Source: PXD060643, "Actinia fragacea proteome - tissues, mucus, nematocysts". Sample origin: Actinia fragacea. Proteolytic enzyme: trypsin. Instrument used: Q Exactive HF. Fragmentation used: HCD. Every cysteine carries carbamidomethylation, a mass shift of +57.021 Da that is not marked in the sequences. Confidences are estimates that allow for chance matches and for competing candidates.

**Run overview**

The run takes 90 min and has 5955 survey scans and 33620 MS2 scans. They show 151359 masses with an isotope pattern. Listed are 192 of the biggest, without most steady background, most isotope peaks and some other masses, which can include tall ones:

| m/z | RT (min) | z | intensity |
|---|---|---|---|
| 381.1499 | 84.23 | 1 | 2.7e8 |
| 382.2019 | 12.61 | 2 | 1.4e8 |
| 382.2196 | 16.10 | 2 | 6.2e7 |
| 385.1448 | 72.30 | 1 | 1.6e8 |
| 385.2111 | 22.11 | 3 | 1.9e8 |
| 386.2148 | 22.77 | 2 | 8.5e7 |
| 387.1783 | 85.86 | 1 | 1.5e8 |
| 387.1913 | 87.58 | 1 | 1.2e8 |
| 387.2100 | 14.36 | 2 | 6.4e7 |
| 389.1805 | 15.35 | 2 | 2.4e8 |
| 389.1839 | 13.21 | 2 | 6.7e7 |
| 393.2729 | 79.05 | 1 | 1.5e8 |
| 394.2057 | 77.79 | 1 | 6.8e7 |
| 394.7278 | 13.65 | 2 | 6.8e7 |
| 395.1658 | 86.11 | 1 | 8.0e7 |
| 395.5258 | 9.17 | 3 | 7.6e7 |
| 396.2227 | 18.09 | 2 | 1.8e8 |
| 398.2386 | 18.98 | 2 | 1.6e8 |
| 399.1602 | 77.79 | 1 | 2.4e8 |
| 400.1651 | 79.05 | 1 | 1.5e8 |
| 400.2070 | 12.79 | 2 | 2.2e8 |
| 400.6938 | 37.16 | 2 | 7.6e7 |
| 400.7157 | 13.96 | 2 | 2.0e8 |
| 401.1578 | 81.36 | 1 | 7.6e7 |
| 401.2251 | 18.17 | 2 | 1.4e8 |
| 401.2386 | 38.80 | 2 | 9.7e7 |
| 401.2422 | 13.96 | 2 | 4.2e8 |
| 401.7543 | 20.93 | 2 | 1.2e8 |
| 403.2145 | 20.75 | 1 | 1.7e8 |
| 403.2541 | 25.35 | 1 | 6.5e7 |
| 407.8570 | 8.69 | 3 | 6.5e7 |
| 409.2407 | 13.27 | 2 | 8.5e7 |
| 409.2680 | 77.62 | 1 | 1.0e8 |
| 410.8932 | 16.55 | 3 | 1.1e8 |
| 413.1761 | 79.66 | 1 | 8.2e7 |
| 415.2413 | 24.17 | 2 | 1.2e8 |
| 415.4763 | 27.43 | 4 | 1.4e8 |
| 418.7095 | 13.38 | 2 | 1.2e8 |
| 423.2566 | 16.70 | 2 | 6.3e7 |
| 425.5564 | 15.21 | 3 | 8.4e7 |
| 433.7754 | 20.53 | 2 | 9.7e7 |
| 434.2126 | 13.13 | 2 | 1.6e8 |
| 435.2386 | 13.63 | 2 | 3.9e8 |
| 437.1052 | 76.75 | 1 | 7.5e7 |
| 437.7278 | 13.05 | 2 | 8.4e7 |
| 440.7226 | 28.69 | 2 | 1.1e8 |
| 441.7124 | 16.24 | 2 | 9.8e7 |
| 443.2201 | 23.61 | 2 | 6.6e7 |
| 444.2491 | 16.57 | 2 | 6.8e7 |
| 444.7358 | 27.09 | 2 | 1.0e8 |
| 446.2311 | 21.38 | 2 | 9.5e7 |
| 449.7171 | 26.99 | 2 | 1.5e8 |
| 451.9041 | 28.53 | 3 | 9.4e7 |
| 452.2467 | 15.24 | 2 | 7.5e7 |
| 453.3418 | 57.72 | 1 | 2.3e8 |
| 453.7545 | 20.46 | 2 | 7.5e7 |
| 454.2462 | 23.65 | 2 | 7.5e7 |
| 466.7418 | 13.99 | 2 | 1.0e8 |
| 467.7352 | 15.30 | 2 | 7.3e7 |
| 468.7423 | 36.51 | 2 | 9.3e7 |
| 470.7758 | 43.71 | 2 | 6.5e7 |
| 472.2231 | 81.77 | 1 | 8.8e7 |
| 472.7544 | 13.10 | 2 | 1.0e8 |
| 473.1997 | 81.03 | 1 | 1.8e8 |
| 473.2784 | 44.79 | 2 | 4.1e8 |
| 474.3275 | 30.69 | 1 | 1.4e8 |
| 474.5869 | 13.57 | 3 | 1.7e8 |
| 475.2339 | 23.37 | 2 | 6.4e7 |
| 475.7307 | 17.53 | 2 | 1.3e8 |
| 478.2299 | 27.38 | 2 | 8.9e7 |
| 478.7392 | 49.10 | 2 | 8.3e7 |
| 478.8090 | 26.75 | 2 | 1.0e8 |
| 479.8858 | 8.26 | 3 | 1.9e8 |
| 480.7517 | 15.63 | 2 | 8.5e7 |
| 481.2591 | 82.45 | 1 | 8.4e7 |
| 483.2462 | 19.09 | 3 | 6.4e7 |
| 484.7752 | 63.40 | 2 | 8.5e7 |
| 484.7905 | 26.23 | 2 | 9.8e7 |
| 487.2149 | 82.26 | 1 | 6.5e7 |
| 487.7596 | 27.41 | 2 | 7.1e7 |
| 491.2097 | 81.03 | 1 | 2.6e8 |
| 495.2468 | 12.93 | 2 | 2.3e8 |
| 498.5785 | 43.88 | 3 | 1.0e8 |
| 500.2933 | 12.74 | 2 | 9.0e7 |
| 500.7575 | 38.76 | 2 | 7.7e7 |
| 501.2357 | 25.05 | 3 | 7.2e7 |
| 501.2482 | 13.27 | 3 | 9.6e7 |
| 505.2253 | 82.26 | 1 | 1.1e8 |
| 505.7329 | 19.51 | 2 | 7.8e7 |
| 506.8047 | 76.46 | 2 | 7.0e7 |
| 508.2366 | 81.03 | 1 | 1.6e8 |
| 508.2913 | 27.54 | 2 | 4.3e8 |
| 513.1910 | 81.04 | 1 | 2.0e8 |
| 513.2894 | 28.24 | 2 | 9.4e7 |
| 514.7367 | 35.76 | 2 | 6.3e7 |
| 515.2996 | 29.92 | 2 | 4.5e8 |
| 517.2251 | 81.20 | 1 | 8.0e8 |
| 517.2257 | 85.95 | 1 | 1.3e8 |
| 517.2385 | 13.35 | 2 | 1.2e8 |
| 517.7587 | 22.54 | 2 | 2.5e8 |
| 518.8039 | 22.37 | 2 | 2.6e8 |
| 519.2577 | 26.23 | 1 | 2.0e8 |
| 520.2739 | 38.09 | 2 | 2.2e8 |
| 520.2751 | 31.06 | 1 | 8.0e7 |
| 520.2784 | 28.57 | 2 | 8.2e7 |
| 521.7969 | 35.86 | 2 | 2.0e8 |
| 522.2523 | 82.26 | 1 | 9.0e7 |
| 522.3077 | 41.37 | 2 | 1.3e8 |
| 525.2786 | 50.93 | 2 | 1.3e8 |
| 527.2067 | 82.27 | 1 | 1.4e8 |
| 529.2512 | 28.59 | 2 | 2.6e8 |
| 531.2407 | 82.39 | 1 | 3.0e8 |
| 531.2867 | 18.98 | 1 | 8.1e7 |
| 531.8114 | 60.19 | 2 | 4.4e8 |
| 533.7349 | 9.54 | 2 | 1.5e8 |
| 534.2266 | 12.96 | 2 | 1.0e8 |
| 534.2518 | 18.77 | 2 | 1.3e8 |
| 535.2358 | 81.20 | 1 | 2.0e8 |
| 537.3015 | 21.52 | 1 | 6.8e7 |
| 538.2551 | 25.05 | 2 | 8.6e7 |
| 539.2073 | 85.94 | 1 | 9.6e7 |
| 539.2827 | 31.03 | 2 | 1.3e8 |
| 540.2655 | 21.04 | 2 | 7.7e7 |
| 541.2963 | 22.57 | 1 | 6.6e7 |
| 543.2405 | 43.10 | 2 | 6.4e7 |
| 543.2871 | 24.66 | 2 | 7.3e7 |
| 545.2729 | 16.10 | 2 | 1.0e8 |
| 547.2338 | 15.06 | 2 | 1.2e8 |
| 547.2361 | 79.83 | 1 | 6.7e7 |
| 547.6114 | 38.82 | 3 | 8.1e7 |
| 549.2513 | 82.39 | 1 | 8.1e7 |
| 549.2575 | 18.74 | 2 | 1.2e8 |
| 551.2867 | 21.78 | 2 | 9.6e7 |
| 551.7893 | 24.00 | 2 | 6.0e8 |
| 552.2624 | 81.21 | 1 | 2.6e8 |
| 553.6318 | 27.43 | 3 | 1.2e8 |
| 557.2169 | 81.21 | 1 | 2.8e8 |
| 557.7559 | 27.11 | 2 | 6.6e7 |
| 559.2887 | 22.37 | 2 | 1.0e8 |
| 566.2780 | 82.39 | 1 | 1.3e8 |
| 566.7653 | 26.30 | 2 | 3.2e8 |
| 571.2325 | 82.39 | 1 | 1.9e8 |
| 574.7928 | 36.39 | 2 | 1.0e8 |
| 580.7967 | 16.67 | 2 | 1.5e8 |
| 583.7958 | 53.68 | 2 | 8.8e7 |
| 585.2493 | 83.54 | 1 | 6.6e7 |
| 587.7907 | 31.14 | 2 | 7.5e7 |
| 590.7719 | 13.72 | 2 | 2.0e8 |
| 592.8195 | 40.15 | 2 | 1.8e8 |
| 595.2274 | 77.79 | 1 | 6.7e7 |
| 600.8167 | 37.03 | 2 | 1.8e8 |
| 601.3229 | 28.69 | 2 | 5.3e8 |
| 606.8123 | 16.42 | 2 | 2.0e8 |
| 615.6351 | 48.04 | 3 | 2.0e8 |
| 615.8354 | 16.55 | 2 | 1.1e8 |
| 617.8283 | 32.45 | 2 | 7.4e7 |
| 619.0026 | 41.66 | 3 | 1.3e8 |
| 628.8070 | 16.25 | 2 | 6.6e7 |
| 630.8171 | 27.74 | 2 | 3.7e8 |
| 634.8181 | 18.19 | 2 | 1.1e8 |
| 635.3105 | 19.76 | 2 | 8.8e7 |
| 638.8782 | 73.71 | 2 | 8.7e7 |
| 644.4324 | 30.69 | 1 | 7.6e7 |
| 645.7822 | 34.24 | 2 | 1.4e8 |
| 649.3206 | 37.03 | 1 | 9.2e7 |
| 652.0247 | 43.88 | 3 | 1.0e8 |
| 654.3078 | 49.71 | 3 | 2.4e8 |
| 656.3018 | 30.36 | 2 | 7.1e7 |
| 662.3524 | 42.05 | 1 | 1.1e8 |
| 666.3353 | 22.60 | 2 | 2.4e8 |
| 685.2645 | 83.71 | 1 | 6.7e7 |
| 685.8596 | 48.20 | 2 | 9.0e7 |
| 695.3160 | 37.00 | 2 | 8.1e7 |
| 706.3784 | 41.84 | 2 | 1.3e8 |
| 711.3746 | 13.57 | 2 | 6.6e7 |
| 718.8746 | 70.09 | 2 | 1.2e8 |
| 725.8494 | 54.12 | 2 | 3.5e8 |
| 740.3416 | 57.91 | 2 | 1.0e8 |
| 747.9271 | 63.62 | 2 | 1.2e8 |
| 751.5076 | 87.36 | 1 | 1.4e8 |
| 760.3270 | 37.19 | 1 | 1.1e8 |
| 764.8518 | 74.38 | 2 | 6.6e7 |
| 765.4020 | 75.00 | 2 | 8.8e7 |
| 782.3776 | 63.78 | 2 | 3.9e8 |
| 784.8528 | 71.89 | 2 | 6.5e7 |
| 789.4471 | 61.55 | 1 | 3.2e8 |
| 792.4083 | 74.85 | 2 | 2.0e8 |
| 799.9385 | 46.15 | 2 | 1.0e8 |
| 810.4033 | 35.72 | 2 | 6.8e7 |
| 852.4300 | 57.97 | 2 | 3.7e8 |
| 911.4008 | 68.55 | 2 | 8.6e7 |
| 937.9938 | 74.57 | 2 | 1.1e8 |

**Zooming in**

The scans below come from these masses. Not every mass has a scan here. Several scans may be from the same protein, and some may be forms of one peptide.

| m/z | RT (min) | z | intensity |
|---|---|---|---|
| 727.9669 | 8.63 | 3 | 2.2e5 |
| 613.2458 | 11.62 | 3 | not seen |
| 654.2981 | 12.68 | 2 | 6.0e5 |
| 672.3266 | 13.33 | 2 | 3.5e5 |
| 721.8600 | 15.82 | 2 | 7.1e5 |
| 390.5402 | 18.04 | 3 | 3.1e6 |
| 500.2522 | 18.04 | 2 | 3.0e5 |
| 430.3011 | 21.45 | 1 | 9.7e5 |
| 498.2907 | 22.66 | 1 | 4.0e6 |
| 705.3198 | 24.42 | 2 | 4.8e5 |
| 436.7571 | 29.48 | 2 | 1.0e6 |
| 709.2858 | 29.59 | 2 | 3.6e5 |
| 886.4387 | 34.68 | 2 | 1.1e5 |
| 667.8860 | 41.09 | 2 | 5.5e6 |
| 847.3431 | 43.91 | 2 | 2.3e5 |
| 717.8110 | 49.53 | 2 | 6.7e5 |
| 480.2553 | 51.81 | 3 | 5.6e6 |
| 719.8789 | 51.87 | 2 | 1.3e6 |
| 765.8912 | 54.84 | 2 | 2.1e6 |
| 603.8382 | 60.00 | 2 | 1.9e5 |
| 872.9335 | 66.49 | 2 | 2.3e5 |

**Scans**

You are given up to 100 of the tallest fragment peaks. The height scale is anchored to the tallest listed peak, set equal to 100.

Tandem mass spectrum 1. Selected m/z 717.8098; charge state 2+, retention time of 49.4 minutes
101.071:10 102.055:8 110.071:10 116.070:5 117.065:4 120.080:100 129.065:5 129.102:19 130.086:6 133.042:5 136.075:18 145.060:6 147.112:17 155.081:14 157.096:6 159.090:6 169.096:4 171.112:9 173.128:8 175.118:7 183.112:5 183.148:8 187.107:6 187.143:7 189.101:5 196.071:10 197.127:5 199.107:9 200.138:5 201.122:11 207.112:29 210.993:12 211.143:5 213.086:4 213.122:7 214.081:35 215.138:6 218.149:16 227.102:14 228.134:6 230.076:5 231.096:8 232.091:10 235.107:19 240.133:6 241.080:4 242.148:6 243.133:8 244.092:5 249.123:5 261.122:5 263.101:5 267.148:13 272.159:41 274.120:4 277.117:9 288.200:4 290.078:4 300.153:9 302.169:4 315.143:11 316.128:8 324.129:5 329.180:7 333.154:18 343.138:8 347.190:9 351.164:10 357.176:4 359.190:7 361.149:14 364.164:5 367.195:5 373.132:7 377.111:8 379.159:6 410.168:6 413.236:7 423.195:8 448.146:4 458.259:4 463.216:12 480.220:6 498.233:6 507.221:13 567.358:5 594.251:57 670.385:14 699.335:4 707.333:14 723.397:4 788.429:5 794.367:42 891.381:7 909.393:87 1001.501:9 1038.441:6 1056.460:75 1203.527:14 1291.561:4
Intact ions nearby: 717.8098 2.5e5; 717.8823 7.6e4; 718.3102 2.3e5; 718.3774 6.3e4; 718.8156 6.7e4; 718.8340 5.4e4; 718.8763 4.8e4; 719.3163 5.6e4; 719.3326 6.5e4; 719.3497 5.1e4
Assignments:
147.112: y1
218.149: y2
347.190: y3
507.221: y4
594.251: y5
707.333: y6
794.367: y7
909.393: y8
1056.460: y9
1203.527: y10
145.060: b2
232.091: b3
379.159: b4
129.102: y1-H2O
130.086: y1-NH3
200.138: y2-H2O
201.122: y2-NH3
329.180: y3-H2O
891.381: y8-H2O
1038.441: y9-H2O
214.081: b3-H2O
361.149: b4-H2O
117.065: a2
351.164: a4
207.112: int SF-CO
235.107: int SF
263.101: int FD
290.078: int CE
377.111: int SCE
410.168: int FFD
448.146: int SCEA
463.216: int FDSI
102.055: immonium E
120.080: immonium F
133.042: immonium C(cam)
Sequences that fit:
1. GSSFFDSISCEAK - 99%
Source protein: Protein LSM14 homolog A-like (LOC116304728, A0A6P8ITX6, Actinia tenebrosa)

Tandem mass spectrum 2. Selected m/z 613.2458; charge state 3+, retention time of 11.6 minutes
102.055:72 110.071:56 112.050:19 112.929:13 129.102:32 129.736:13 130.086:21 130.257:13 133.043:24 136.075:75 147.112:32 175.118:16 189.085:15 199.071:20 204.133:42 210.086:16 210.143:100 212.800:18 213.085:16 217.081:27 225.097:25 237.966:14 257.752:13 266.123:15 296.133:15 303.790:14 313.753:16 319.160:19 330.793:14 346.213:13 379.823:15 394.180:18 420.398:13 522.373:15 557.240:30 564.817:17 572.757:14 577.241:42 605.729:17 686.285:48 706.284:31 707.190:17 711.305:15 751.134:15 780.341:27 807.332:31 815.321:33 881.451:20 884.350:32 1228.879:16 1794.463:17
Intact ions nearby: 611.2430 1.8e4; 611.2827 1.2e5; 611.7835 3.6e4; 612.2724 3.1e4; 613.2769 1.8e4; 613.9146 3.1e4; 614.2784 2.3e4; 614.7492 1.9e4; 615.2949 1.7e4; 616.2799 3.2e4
Assignments:
147.112: y1
204.133: y2
319.160: y3
577.241: y5
706.284: y6
807.332: y7
266.123: b2
394.180: b3
557.240: b4
686.285: b5
815.321: b6
129.102: y1-H2O
130.086: y1-NH3
884.350: b7-H2O
189.085: int ES-CO
199.071: int ES-H2O
217.081: int ES
102.055: immonium E
110.071: immonium H
136.075: immonium Y
Sequences that fit:
1. HQQYEESETEEEDGK - 99%
Source protein: Membrane-associated progesterone receptor component 1-like (LOC116289584, A0A6P8HII7, Actinia tenebrosa)

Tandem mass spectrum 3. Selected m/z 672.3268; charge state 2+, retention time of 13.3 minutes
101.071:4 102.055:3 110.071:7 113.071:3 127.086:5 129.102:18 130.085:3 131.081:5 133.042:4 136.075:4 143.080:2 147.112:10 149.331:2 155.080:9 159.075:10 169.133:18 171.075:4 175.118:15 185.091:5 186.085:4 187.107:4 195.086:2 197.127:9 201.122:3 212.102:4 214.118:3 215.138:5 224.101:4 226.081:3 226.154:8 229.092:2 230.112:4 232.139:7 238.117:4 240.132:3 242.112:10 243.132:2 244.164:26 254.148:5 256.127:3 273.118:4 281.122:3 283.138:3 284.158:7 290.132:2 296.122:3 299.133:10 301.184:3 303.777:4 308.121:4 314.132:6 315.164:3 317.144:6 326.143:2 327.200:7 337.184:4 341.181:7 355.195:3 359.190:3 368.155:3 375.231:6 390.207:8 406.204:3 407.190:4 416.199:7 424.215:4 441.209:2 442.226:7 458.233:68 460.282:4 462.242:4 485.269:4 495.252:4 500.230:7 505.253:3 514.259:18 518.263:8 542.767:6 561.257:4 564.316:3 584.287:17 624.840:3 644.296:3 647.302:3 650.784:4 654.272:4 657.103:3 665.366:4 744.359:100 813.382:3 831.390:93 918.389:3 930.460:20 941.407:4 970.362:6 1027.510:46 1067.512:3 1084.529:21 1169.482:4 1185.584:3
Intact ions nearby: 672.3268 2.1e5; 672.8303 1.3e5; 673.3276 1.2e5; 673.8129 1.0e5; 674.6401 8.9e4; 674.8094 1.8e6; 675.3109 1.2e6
Assignments:
175.118: y1
390.207: y3
518.263: y4
647.302: y5
744.359: y6
831.390: y7
416.199: y7^2
930.460: y8
1027.510: y9
514.259: y9^2
1084.529: y10
542.767: y10^2
1185.584: y11
159.075: b2
317.144: b4
813.382: y7-H2O
407.190: y7-H2O^2
505.253: y9-H2O^2
1067.512: y10-NH3
584.287: y11-H2O^2
242.112: b3-H2O
299.133: b4-H2O
495.252: b6-H2O
131.081: a2
127.086: int GP-CO
155.080: int GP
169.133: int PV-CO
185.091: int SP
187.107: int VS
197.127: int PV
238.117: int TGP-H2O
254.148: int GPV
256.127: int TGP
284.158: int PVS
296.122: int SPE-H2O
314.132: int SPE
341.181: int GPVS
355.195: int TGPV
101.071: immonium Q
102.055: immonium E
Sequences that fit:
1. ASTGPVSPEQSQR - 99%
Source protein: Protein scribble homolog (LOC116293185, A0A6P8HJ82, Actinia tenebrosa)

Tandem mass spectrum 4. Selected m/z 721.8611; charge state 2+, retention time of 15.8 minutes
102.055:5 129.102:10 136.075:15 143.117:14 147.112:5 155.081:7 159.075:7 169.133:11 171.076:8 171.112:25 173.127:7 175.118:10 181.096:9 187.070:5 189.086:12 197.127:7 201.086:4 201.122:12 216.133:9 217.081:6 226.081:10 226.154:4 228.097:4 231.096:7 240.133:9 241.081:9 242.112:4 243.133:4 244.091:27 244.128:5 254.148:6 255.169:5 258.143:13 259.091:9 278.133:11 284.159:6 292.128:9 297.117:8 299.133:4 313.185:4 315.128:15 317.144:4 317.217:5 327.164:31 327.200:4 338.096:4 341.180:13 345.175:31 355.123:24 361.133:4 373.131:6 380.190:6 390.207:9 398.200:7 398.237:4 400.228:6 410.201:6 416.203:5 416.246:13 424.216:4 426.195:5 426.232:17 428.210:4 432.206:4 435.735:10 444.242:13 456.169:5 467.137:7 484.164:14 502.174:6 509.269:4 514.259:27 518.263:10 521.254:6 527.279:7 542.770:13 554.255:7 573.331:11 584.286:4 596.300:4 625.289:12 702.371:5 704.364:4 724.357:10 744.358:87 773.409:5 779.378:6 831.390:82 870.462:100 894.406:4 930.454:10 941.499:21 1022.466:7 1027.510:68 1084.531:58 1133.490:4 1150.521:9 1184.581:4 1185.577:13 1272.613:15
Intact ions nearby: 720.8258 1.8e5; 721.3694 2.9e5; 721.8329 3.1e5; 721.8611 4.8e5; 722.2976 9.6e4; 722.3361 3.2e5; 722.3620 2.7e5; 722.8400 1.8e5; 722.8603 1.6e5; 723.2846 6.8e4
Against scan 3, the neutral mass is about 99.07 Da heavier. Recurring here: scan 3's y7, y7^2, y8, y9, y9^2, y10, y10^2 and y11. Moved by the same mass: scan 3's b2 to 258.143 (b3 here).
Assignments:
175.118: y1
390.207: y3
518.263: y4
744.358: y6
831.390: y7
416.203: y7^2
930.454: y8
1027.510: y9
514.259: y9^2
1084.531: y10
542.770: y10^2
1185.577: y11
1272.613: y12
171.112: b2
258.143: b3
584.286: y11-H2O^2
240.133: b3-H2O
341.180: b4-H2O
398.200: b5-H2O
143.117: a2
254.148: int GPV
284.159: int PVS
317.144: int ASTG
102.055: immonium E
Sequences that fit:
1. VASTGPVSPEQSQR - 99%
Source protein: Protein scribble homolog (LOC116293185, A0A6P8HJ82, Actinia tenebrosa)

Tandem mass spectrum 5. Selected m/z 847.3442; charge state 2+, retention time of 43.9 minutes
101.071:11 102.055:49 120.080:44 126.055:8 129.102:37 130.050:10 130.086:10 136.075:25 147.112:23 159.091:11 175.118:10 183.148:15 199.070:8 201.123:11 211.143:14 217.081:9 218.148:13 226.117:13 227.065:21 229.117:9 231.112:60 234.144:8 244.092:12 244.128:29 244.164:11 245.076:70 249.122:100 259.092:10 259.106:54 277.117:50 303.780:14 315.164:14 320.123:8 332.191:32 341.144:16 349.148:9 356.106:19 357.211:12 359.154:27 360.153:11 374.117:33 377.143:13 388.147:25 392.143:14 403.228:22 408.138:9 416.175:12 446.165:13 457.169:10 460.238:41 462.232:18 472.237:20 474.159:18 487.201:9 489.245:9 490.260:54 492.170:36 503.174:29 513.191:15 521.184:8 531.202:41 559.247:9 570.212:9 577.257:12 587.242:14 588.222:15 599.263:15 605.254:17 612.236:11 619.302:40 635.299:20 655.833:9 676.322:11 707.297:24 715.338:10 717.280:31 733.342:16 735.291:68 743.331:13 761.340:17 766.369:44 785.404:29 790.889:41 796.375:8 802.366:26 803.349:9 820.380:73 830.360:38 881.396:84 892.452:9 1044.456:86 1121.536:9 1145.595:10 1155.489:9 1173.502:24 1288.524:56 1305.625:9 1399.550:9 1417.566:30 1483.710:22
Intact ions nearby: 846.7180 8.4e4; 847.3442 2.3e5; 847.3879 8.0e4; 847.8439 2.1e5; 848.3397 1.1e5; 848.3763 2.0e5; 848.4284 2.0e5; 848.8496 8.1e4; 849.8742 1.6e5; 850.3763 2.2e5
Assignments:
147.112: y1
218.148: y2
332.191: y3
403.228: y4
490.260: y5
619.302: y6
766.369: y7
881.396: y8
1044.456: y9
1173.502: y10
1288.524: y11
1417.566: y12
277.117: b2
521.184: b4
129.102: y1-H2O
130.086: y1-NH3
201.123: y2-NH3
315.164: y3-NH3
1155.489: y10-H2O
1399.550: y12-H2O
259.106: b2-H2O
388.147: b3-H2O
503.174: b4-H2O
102.055: a1
249.122: a2
199.070: int ES-H2O
217.081: int ES
227.065: int ED-H2O
245.076: int ED
356.106: int EDE-H2O
374.117: int EDE
392.143: int FED
408.138: int DEY
120.080: immonium F
136.075: immonium Y
Sequences that fit:
1. EFEDEYDFESANAK - 99%
Source protein: Protein LSM14 homolog A-like (LOC116304728, A0A6P8ITX6, Actinia tenebrosa)

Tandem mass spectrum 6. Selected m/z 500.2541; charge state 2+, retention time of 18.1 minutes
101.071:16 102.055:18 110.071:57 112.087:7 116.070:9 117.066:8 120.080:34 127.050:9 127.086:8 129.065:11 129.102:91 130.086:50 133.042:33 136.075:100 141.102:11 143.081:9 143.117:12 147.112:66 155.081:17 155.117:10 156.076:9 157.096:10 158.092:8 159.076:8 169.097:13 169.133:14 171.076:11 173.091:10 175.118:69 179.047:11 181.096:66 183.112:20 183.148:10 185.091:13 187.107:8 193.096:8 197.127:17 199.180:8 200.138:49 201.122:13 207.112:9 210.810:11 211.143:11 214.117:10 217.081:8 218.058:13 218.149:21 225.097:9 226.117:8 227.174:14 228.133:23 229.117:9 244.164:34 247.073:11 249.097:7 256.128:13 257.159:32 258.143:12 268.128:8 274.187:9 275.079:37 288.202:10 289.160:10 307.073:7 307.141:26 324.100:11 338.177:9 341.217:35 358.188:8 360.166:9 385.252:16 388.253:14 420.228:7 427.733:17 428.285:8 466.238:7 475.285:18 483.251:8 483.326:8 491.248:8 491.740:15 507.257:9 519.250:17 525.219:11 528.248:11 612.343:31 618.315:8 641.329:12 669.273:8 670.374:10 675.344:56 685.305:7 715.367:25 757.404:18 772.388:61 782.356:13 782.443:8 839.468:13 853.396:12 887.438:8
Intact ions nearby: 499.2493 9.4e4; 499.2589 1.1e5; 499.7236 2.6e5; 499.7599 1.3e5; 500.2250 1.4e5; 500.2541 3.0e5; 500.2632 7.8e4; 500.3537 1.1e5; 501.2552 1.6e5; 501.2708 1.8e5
Assignments:
147.112: y1
218.149: y2
388.253: y4
475.285: y5
612.343: y6
782.443: y8
839.468: y9
218.058: b2
275.079: b3
525.219: b5
669.273: b7
782.356: b8
853.396: b9
129.102: y1-H2O
130.086: y1-NH3
200.138: y2-H2O
201.122: y2-NH3
133.042: a1
491.248: precursor-H2O^2
491.740: precursor-NH3^2
228.133: int GGI
258.143: int SGL
338.177: int IHS
110.071: immonium H
Sequences that fit:
1. CGGIHSGLAK - 99%
Source protein: ATP synthase subunit gamma (LOC116297776, A0A6P8IB12, Actinia tenebrosa)

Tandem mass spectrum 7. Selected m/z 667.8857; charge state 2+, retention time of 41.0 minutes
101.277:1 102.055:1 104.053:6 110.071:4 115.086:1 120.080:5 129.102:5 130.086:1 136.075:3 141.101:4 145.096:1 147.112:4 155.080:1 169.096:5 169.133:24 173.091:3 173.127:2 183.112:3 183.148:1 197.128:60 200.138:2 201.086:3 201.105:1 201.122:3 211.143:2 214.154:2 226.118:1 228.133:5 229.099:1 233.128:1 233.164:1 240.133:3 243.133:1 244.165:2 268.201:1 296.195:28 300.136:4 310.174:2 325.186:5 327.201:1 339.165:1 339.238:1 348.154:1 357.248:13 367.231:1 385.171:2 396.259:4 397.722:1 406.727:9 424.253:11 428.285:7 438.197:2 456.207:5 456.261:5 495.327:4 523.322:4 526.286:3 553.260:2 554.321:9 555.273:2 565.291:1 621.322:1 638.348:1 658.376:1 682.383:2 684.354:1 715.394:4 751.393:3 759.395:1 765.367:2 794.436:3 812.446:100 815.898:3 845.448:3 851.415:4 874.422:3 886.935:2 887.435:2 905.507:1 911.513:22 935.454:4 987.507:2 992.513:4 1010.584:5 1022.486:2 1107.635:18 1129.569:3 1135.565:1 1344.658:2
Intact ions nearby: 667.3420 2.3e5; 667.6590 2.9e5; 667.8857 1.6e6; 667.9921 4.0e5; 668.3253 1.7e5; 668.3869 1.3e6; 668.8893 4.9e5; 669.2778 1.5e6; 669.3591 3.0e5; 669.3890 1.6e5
Assignments:
147.112: y1
357.248: y3
428.285: y4
658.376: y6
715.394: y7
812.446: y8
406.727: y8^2
911.513: y9
456.261: y9^2
1010.584: y10
1107.635: y11
554.321: y11^2
228.133: b3
325.186: b4
424.253: b5
523.322: b6
129.102: y1-H2O
130.086: y1-NH3
339.238: y3-H2O
794.436: y8-H2O
397.722: y8-H2O^2
200.138: a3
396.259: a5
495.327: a6
141.101: int AP-CO
155.080: int PG
169.096: int AP
169.133: int VP-CO
173.091: int EA-CO
183.148: int PI-CO
197.128: int VP
201.086: int EA
211.143: int PI
296.195: int VPV
385.171: int PGTE
456.207: int PGTEA
553.260: int PGTEAP
102.055: immonium E
Sequences that fit:
1. AGVPVVPGTEAPIK - 99%
Source protein: Pyruvate carboxylase (LOC116302224, A0A6P8IKJ8, Actinia tenebrosa)

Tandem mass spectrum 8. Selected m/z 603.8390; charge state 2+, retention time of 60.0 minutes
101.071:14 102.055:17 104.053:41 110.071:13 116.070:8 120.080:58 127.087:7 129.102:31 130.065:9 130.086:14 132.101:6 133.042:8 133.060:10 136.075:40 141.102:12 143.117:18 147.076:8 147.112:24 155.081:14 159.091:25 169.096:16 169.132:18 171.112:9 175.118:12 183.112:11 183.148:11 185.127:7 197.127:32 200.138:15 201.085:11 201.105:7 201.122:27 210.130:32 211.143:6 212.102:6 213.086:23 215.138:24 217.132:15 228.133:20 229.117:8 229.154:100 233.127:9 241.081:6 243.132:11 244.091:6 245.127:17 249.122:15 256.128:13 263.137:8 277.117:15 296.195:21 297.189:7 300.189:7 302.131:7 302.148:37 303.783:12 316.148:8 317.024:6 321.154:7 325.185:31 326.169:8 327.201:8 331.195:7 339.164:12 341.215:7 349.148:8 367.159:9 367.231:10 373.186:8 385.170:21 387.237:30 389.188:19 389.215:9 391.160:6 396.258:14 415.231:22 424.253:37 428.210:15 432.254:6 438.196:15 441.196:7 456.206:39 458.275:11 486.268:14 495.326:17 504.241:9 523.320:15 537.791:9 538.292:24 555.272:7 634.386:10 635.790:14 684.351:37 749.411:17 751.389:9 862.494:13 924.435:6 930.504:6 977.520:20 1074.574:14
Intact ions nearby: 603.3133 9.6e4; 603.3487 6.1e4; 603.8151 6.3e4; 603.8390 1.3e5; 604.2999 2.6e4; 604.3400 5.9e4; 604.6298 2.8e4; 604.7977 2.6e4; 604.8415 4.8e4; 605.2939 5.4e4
Relative to scan 7, the neutral mass is about 128.09 Da lighter. Shared peaks include that scan's b3, b4, b5 and b6. Shifted by that mass: that scan's y3 to 229.154 (y2 here), y4 to 300.189 (y3 here), y8 to 684.351 (y7 here).
Assignments:
132.101: y1
229.154: y2
300.189: y3
684.351: y7
228.133: b3
325.185: b4
424.253: b5
523.320: b6
211.143: y2-H2O
101.071: a2
200.138: a3
297.189: a4
396.258: a5
495.326: a6
102.055: immonium E
Sequences that fit:
1. AGVPVVPGTEAPI - 99%
Source protein: Pyruvate carboxylase (LOC116302224, A0A6P8IKJ8, Actinia tenebrosa)

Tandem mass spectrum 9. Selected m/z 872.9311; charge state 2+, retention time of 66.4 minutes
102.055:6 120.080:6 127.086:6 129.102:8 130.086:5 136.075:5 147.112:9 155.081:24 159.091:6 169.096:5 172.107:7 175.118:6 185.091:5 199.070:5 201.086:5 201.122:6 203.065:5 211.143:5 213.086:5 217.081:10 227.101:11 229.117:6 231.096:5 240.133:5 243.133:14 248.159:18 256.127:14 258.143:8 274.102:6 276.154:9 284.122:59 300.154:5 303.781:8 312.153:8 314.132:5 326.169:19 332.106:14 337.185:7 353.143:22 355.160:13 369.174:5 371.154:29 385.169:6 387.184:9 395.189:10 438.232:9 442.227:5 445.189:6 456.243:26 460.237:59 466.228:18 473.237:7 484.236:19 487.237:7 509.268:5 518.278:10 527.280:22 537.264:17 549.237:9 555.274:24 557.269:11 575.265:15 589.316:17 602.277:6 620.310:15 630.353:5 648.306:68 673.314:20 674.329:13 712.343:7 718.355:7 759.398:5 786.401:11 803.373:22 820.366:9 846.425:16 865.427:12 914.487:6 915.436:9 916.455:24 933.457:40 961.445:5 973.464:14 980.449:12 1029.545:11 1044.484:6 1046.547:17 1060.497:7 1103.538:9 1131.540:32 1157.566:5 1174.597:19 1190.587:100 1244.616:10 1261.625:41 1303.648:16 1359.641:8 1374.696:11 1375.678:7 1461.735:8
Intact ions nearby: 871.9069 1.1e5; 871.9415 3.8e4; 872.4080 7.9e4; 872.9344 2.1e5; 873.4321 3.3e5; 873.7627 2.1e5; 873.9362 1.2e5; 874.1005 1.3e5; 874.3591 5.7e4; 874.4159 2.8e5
Assignments:
147.112: y1
276.154: y2
518.278: y4
589.316: y5
718.355: y6
865.427: y7
980.449: y8
1190.587: y10
1261.625: y11
1374.696: y12
1461.735: y13
155.081: b2
284.122: b3
371.154: b4
484.236: b5
555.274: b6
129.102: y1-H2O
130.086: y1-NH3
258.143: y2-H2O
387.184: y3-H2O
353.143: b4-H2O
466.228: b5-H2O
537.264: b6-H2O
127.086: a2
256.127: a3
456.243: a5
527.280: a6
274.102: int GES
326.169: int PLD
473.237: int PLDF
602.277: int PLDFE
673.314: int PLDFEA
102.055: immonium E
120.080: immonium F
Sequences that fit:
1. PGESLAPLDFEALEEK - 99%
Source protein: Pyruvate carboxylase (LOC116302224, A0A6P8IKJ8, Actinia tenebrosa)

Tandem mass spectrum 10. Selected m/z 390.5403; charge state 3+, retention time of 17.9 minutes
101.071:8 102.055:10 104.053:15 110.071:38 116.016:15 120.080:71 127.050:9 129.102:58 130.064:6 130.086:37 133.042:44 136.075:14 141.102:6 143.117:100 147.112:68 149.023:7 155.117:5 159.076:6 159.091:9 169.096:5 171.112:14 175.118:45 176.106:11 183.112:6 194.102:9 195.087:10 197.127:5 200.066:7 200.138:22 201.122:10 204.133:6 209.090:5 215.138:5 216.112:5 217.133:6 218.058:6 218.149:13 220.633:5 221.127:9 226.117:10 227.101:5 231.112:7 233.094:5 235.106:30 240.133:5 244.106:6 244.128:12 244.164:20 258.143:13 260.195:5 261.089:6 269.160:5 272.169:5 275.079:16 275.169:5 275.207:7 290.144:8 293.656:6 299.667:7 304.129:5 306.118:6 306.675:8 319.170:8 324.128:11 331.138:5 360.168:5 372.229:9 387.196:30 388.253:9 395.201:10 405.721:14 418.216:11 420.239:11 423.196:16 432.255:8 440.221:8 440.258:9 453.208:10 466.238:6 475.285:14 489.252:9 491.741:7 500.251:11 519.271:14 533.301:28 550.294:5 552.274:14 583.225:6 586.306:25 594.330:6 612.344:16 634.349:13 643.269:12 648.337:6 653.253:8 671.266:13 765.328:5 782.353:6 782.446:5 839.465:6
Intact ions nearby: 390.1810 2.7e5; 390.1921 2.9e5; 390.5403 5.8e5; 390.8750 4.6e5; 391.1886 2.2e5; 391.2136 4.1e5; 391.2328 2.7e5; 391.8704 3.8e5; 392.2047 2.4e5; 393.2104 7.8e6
Relative to scan 6, this peptide measures about 170.11 Da heavier. The two peak together, so the shorter may have broken off the longer in the ion source. Shared peaks include scan 6's y1, y2, y4, y5, y6, y8 and y9.
Assignments:
147.112: y1
218.149: y2
388.253: y4
475.285: y5
612.344: y6
306.675: y6^2
782.446: y8
839.465: y9
420.239: y9^2
500.251: y10^2
171.112: b2
331.138: b3
782.353: b8
129.102: y1-H2O
130.086: y1-NH3
200.138: y2-H2O
201.122: y2-NH3
594.330: y6-H2O
491.741: y10-NH3^2
143.117: a2
240.133: int SGL-H2O
258.143: int SGL
275.079: int CGG
395.201: int GIHS
110.071: immonium H
133.042: immonium C(cam)
Sequences that fit:
1. GLCGGIHSGLAK - 99%
Source protein: ATP synthase subunit gamma (LOC116297776, A0A6P8IB12, Actinia tenebrosa)

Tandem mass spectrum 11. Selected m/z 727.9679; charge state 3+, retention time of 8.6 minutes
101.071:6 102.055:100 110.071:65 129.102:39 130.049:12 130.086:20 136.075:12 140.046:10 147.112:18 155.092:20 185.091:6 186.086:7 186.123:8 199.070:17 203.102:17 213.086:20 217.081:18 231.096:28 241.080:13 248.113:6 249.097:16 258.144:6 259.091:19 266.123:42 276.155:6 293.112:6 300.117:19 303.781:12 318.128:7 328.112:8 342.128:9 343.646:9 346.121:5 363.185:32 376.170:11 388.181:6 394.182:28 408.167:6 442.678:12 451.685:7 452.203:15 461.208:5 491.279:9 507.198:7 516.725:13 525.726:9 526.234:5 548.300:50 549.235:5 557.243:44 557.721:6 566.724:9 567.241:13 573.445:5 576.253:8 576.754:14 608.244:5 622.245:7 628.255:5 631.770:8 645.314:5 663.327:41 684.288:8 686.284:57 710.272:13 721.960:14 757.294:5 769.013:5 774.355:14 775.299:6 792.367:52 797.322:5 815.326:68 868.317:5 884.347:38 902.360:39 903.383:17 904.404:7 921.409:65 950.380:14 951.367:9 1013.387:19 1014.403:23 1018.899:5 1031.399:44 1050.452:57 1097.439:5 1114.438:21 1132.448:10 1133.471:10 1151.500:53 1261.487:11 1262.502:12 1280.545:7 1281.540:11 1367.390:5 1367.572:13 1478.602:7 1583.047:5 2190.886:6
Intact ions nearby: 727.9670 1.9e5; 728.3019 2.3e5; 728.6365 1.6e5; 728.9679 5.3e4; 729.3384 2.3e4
Relative to scan 2, this peptide measures about 344.17 Da heavier. The peaks in common include that scan's b2, b3, b4, b5, b6 and y1. Shifted by that mass: scan 2's y2 to 548.300 (y5 here), y3 to 663.327 (y6 here), y5 to 921.409 (y8 here), y6 to 1050.452 (y9 here), y7 to 1151.500 (y10 here).
Assignments:
147.112: y1
276.155: y2
363.185: y3
491.279: y4
548.300: y5
663.327: y6
792.367: y7
921.409: y8
461.208: y8^2
1050.452: y9
525.726: y9^2
1151.500: y10
576.253: y10^2
1280.545: y11
1367.572: y12
684.288: y12^2
266.123: b2
394.182: b3
557.243: b4
686.284: b5
343.646: b5^2
815.326: b6
408.167: b6^2
902.360: b7
451.685: b7^2
1031.399: b8
1132.448: b9
566.724: b9^2
1261.487: b10
129.102: y1-H2O
130.086: y1-NH3
258.144: y2-H2O
645.314: y6-H2O
774.355: y7-H2O
452.203: y8-H2O^2
516.725: y9-H2O^2
631.770: y11-H2O^2
1478.602: y13-H2O
950.380: y16-NH3^2
1014.403: y17-NH3^2
248.113: b2-H2O
249.097: b2-NH3
376.170: b3-H2O
797.322: b6-H2O
884.347: b7-H2O
442.678: b7-H2O^2
1013.387: b8-H2O
507.198: b8-H2O^2
1114.438: b9-H2O
557.721: b9-H2O^2
622.245: b10-H2O^2
721.960: precursor-H2O^3
186.123: int GK
199.070: int ES-H2O
203.102: int ET-CO
213.086: int ET-H2O
217.081: int ES
231.096: int ET
241.080: int EE-H2O
259.091: int EE
293.112: int YE
300.117: int SET-H2O
318.128: int SET
328.112: int EES-H2O
346.121: int EES
388.181: int DGKS
101.071: immonium Q
102.055: immonium E
110.071: immonium H
136.075: immonium Y
1281.540: y11 iso1
Sequences that fit:
1. HQQYEESETEEEDGKSEK - 99%
Source protein: Membrane-associated progesterone receptor component 1-like (LOC116289584, A0A6P8HII7, Actinia tenebrosa)

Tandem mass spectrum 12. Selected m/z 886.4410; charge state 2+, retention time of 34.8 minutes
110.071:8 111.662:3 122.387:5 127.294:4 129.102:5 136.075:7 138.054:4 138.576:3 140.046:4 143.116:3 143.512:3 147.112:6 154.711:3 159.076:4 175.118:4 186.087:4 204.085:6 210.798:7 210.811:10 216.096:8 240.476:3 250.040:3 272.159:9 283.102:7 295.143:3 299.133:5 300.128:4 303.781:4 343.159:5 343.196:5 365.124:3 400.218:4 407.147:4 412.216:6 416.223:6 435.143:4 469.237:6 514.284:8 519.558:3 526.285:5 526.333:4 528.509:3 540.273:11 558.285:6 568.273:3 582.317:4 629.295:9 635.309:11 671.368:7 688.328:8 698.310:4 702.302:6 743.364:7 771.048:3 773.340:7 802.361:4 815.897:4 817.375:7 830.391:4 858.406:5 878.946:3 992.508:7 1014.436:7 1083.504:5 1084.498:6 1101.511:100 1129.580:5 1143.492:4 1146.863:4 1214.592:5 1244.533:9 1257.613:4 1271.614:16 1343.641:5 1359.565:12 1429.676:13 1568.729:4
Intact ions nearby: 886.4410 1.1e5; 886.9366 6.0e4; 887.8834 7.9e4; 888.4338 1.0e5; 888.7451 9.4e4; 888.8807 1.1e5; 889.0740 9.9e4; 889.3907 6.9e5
Assignments:
175.118: y1
416.223: y4
743.364: y7
830.391: y8
1101.511: y11
1214.592: y12
1271.614: y13
1429.676: y15
159.076: b2
272.159: b3
343.196: b4
558.285: b7
671.368: b8
1083.504: y11-H2O
412.216: b5-H2O
540.273: b7-H2O
216.096: int SAG
1084.498: y11-H2O iso1
Sequences that fit:
1. SALASAGLPSSSPTEGPSR - 99%
Source protein: Ubiquitin-like protein 7 (LOC116299966, A0A6P8IDS7, Actinia tenebrosa)

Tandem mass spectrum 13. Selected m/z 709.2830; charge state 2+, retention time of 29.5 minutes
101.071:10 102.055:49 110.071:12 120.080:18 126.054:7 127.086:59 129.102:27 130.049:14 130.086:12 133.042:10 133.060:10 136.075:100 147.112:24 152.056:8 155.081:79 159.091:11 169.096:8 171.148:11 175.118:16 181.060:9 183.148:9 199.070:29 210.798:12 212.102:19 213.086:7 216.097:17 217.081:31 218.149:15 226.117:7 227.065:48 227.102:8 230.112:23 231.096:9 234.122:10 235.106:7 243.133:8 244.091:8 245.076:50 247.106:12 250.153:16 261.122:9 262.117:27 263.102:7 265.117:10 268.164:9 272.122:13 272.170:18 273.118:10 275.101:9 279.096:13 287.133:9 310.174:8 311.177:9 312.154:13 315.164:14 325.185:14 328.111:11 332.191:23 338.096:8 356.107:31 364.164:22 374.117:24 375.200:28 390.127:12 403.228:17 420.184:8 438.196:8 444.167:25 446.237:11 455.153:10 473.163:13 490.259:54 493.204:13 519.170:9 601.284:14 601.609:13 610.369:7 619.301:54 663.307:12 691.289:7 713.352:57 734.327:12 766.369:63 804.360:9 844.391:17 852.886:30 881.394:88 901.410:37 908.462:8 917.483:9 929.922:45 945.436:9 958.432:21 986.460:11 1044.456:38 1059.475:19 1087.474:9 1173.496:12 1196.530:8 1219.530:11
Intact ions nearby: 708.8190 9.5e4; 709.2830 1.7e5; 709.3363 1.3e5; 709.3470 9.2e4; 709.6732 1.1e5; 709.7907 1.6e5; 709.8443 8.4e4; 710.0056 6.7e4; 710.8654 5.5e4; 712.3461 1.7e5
Relative to scan 5, this peptide measures about 276.12 Da lighter. Recurring here: that scan's y3, y4, y5, y6, y7, y8, y9 and y10.
Assignments:
147.112: y1
218.149: y2
332.191: y3
403.228: y4
490.259: y5
619.301: y6
766.369: y7
881.394: y8
1044.456: y9
1173.496: y10
245.076: b2
374.117: b3
129.102: y1-H2O
130.086: y1-NH3
315.164: y3-NH3
601.284: y6-H2O
227.065: b2-H2O
356.107: b3-H2O
519.170: b4-H2O
102.055: a1
217.081: a2
273.118: int SAN
120.080: immonium F
136.075: immonium Y
Sequences that fit:
1. EDEYDFESANAK - 90%
Source protein: Protein LSM14 homolog A-like (LOC116304728, A0A6P8ITX6, Actinia tenebrosa)

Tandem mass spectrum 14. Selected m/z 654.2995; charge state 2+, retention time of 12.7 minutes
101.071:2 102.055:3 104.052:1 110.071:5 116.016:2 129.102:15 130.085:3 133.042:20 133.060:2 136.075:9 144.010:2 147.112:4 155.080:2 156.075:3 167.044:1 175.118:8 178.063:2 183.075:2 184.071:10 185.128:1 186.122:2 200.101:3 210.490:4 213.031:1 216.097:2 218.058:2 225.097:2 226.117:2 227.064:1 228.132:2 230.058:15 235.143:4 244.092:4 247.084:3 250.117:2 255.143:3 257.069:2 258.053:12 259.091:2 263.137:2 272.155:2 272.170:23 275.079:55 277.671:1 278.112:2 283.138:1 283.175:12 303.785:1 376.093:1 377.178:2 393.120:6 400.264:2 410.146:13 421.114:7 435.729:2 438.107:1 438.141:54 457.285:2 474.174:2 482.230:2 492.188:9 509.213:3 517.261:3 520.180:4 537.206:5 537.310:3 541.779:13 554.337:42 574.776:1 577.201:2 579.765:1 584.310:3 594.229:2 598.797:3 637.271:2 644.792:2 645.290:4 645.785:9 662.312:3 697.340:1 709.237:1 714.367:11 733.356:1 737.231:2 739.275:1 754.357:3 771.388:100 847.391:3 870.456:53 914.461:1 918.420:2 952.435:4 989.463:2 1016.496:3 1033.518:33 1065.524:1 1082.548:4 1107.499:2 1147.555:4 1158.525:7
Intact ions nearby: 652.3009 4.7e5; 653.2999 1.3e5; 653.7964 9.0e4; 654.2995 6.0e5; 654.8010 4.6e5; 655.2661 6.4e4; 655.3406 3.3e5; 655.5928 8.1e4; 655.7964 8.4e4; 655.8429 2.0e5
Assignments: -
Sequences that fit: no peptide assigned

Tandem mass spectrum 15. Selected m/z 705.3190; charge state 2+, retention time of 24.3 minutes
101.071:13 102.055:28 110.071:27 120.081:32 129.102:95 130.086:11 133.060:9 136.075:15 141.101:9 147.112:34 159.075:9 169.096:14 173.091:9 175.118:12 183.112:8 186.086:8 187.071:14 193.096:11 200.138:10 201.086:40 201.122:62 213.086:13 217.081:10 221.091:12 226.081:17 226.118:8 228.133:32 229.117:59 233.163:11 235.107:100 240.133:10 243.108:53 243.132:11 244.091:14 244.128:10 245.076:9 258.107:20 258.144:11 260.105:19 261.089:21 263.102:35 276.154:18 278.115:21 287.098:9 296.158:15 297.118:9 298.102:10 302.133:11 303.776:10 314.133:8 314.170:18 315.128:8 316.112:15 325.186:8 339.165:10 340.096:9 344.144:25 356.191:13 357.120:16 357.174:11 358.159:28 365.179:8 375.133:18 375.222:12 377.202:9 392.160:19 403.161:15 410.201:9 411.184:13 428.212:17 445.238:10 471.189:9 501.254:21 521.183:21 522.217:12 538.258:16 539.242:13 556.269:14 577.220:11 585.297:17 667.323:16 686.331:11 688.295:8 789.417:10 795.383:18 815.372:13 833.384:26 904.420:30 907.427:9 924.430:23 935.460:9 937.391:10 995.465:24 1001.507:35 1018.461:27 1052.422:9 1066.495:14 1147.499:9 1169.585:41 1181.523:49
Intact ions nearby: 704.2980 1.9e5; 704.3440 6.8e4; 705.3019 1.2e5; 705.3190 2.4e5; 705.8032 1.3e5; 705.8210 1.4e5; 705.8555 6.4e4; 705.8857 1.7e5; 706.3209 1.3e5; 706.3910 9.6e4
Assignments:
147.112: y1
276.154: y2
375.222: y3
667.323: y5
795.383: y6
924.430: y7
995.465: y8
1066.495: y9
1181.523: y10
229.117: b2
344.144: b3
129.102: y1-H2O
130.086: y1-NH3
258.144: y2-H2O
201.122: a2
258.107: int DAA
298.102: int EDA-H2O
316.112: int EDA
358.159: int EVE
101.071: immonium Q
102.055: immonium E
136.075: immonium Y
Sequences that fit:
1. VEDAAEQYEVEK - 99%
Source protein: Cilia- and flagella-associated protein 161-like (LOC116299933, A0A6P8IDR7, Actinia tenebrosa)

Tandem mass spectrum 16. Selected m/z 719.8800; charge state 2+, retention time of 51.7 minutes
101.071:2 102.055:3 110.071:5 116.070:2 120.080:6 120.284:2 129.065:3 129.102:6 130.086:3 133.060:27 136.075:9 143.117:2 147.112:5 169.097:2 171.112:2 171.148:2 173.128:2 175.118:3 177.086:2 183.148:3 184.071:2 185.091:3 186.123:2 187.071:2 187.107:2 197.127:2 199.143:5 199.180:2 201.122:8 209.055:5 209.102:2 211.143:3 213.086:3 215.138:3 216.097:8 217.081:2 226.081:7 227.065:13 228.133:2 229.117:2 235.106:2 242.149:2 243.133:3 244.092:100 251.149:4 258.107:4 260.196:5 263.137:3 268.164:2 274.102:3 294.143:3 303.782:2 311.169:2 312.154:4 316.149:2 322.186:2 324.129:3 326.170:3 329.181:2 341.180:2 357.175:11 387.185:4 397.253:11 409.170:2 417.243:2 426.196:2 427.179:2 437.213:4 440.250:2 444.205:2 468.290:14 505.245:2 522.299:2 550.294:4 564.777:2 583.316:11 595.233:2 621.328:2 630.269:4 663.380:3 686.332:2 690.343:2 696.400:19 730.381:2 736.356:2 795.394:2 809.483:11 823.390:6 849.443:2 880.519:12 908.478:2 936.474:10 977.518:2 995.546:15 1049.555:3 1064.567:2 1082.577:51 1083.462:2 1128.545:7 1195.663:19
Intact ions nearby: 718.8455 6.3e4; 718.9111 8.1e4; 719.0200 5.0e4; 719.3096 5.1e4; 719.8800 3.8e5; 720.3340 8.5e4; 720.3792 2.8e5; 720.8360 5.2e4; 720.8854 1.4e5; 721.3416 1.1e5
Assignments:
147.112: y1
260.196: y2
397.253: y3
468.290: y4
583.316: y5
696.400: y6
809.483: y7
880.519: y8
995.546: y9
1082.577: y10
1195.663: y11
244.092: b2
357.175: b3
444.205: b4
630.269: b6
129.102: y1-H2O
130.086: y1-NH3
1064.567: y10-H2O
226.081: b2-H2O
227.065: b2-NH3
426.196: b4-H2O
427.179: b4-NH3
216.097: a2
329.181: a3
173.128: int IS-CO
187.071: int DA
201.122: int IS
209.102: int AH
229.117: int LD
242.149: int QI
251.149: int HL
274.102: int SDA
316.149: int ISD
322.186: int AHL
324.129: int DAH
387.185: int ISDA
437.213: int LDAH
101.071: immonium Q
110.071: immonium H
Sequences that fit:
1. DQISDAILDAHLK - 99%
Source protein: S-adenosylmethionine synthase (LOC116303936, A0A6P8IT70, Actinia tenebrosa)

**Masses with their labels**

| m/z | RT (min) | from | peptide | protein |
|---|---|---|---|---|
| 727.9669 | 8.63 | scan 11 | HQQYEESETEEEDGKSEK | Membrane-associated progesterone receptor component 1-like (A0A6P8HII7) |
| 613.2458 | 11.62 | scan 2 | HQQYEESETEEEDGK | Membrane-associated progesterone receptor component 1-like (A0A6P8HII7) |
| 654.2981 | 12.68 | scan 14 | no label | - |
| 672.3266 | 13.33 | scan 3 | ASTGPVSPEQSQR | Protein scribble homolog (A0A6P8HJ82) |
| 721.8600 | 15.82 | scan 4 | VASTGPVSPEQSQR | Protein scribble homolog (A0A6P8HJ82) |
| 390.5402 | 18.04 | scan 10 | GLCGGIHSGLAK | ATP synthase subunit gamma (A0A6P8IB12) |
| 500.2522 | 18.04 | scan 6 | CGGIHSGLAK | ATP synthase subunit gamma (A0A6P8IB12) |
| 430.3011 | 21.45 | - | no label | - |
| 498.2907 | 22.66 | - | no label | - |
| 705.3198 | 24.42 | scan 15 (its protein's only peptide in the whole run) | VEDAAEQYEVEK | Cilia- and flagella-associated protein 161-like (A0A6P8IDR7) (rests on one peptide) |
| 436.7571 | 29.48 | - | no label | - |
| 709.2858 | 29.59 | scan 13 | EDEYDFESANAK | Protein LSM14 homolog A-like (A0A6P8ITX6) |
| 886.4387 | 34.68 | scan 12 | SALASAGLPSSSPTEGPSR | Ubiquitin-like protein 7 (A0A6P8IDS7) |
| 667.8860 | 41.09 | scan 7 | AGVPVVPGTEAPIK | Pyruvate carboxylase (A0A6P8IKJ8) |
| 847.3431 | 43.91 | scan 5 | EFEDEYDFESANAK | Protein LSM14 homolog A-like (A0A6P8ITX6) |
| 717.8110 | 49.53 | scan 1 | GSSFFDSISCEAK | Protein LSM14 homolog A-like (A0A6P8ITX6) |
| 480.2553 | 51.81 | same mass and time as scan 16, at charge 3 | DQISDAILDAHLK | S-adenosylmethionine synthase (A0A6P8IT70) |
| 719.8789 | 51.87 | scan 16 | DQISDAILDAHLK | S-adenosylmethionine synthase (A0A6P8IT70) |
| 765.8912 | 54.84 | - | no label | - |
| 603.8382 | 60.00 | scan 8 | AGVPVVPGTEAPI | Pyruvate carboxylase (A0A6P8IKJ8) |
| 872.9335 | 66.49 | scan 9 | PGESLAPLDFEALEEK | Pyruvate carboxylase (A0A6P8IKJ8) |

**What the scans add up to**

- Scans 1, 5 and 13: 3 peptides of Protein LSM14 homolog A-like (LOC116304728, A0A6P8ITX6, Actinia tenebrosa). These scans cover residues 278-291 and 337-349 of its 456 residues.
- Scans 2 and 11: 2 peptides of Membrane-associated progesterone receptor component 1-like (LOC116289584, A0A6P8HII7, Actinia tenebrosa). These scans cover residues 165-182 of its 185 residues.
- Scans 3 and 4: 2 peptides of Protein scribble homolog (LOC116293185, A0A6P8HJ82, Actinia tenebrosa). These scans cover residues 1271-1284 of its 1408 residues.
- Scans 6 and 10: 2 peptides of ATP synthase subunit gamma (LOC116297776, A0A6P8IB12, Actinia tenebrosa). These scans cover residues 100-111 of its 296 residues.
- Scans 7, 8 and 9: 3 peptides of Pyruvate carboxylase (LOC116302224, A0A6P8IKJ8, Actinia tenebrosa). These scans cover residues 175-188 and 993-1008 of its 1197 residues.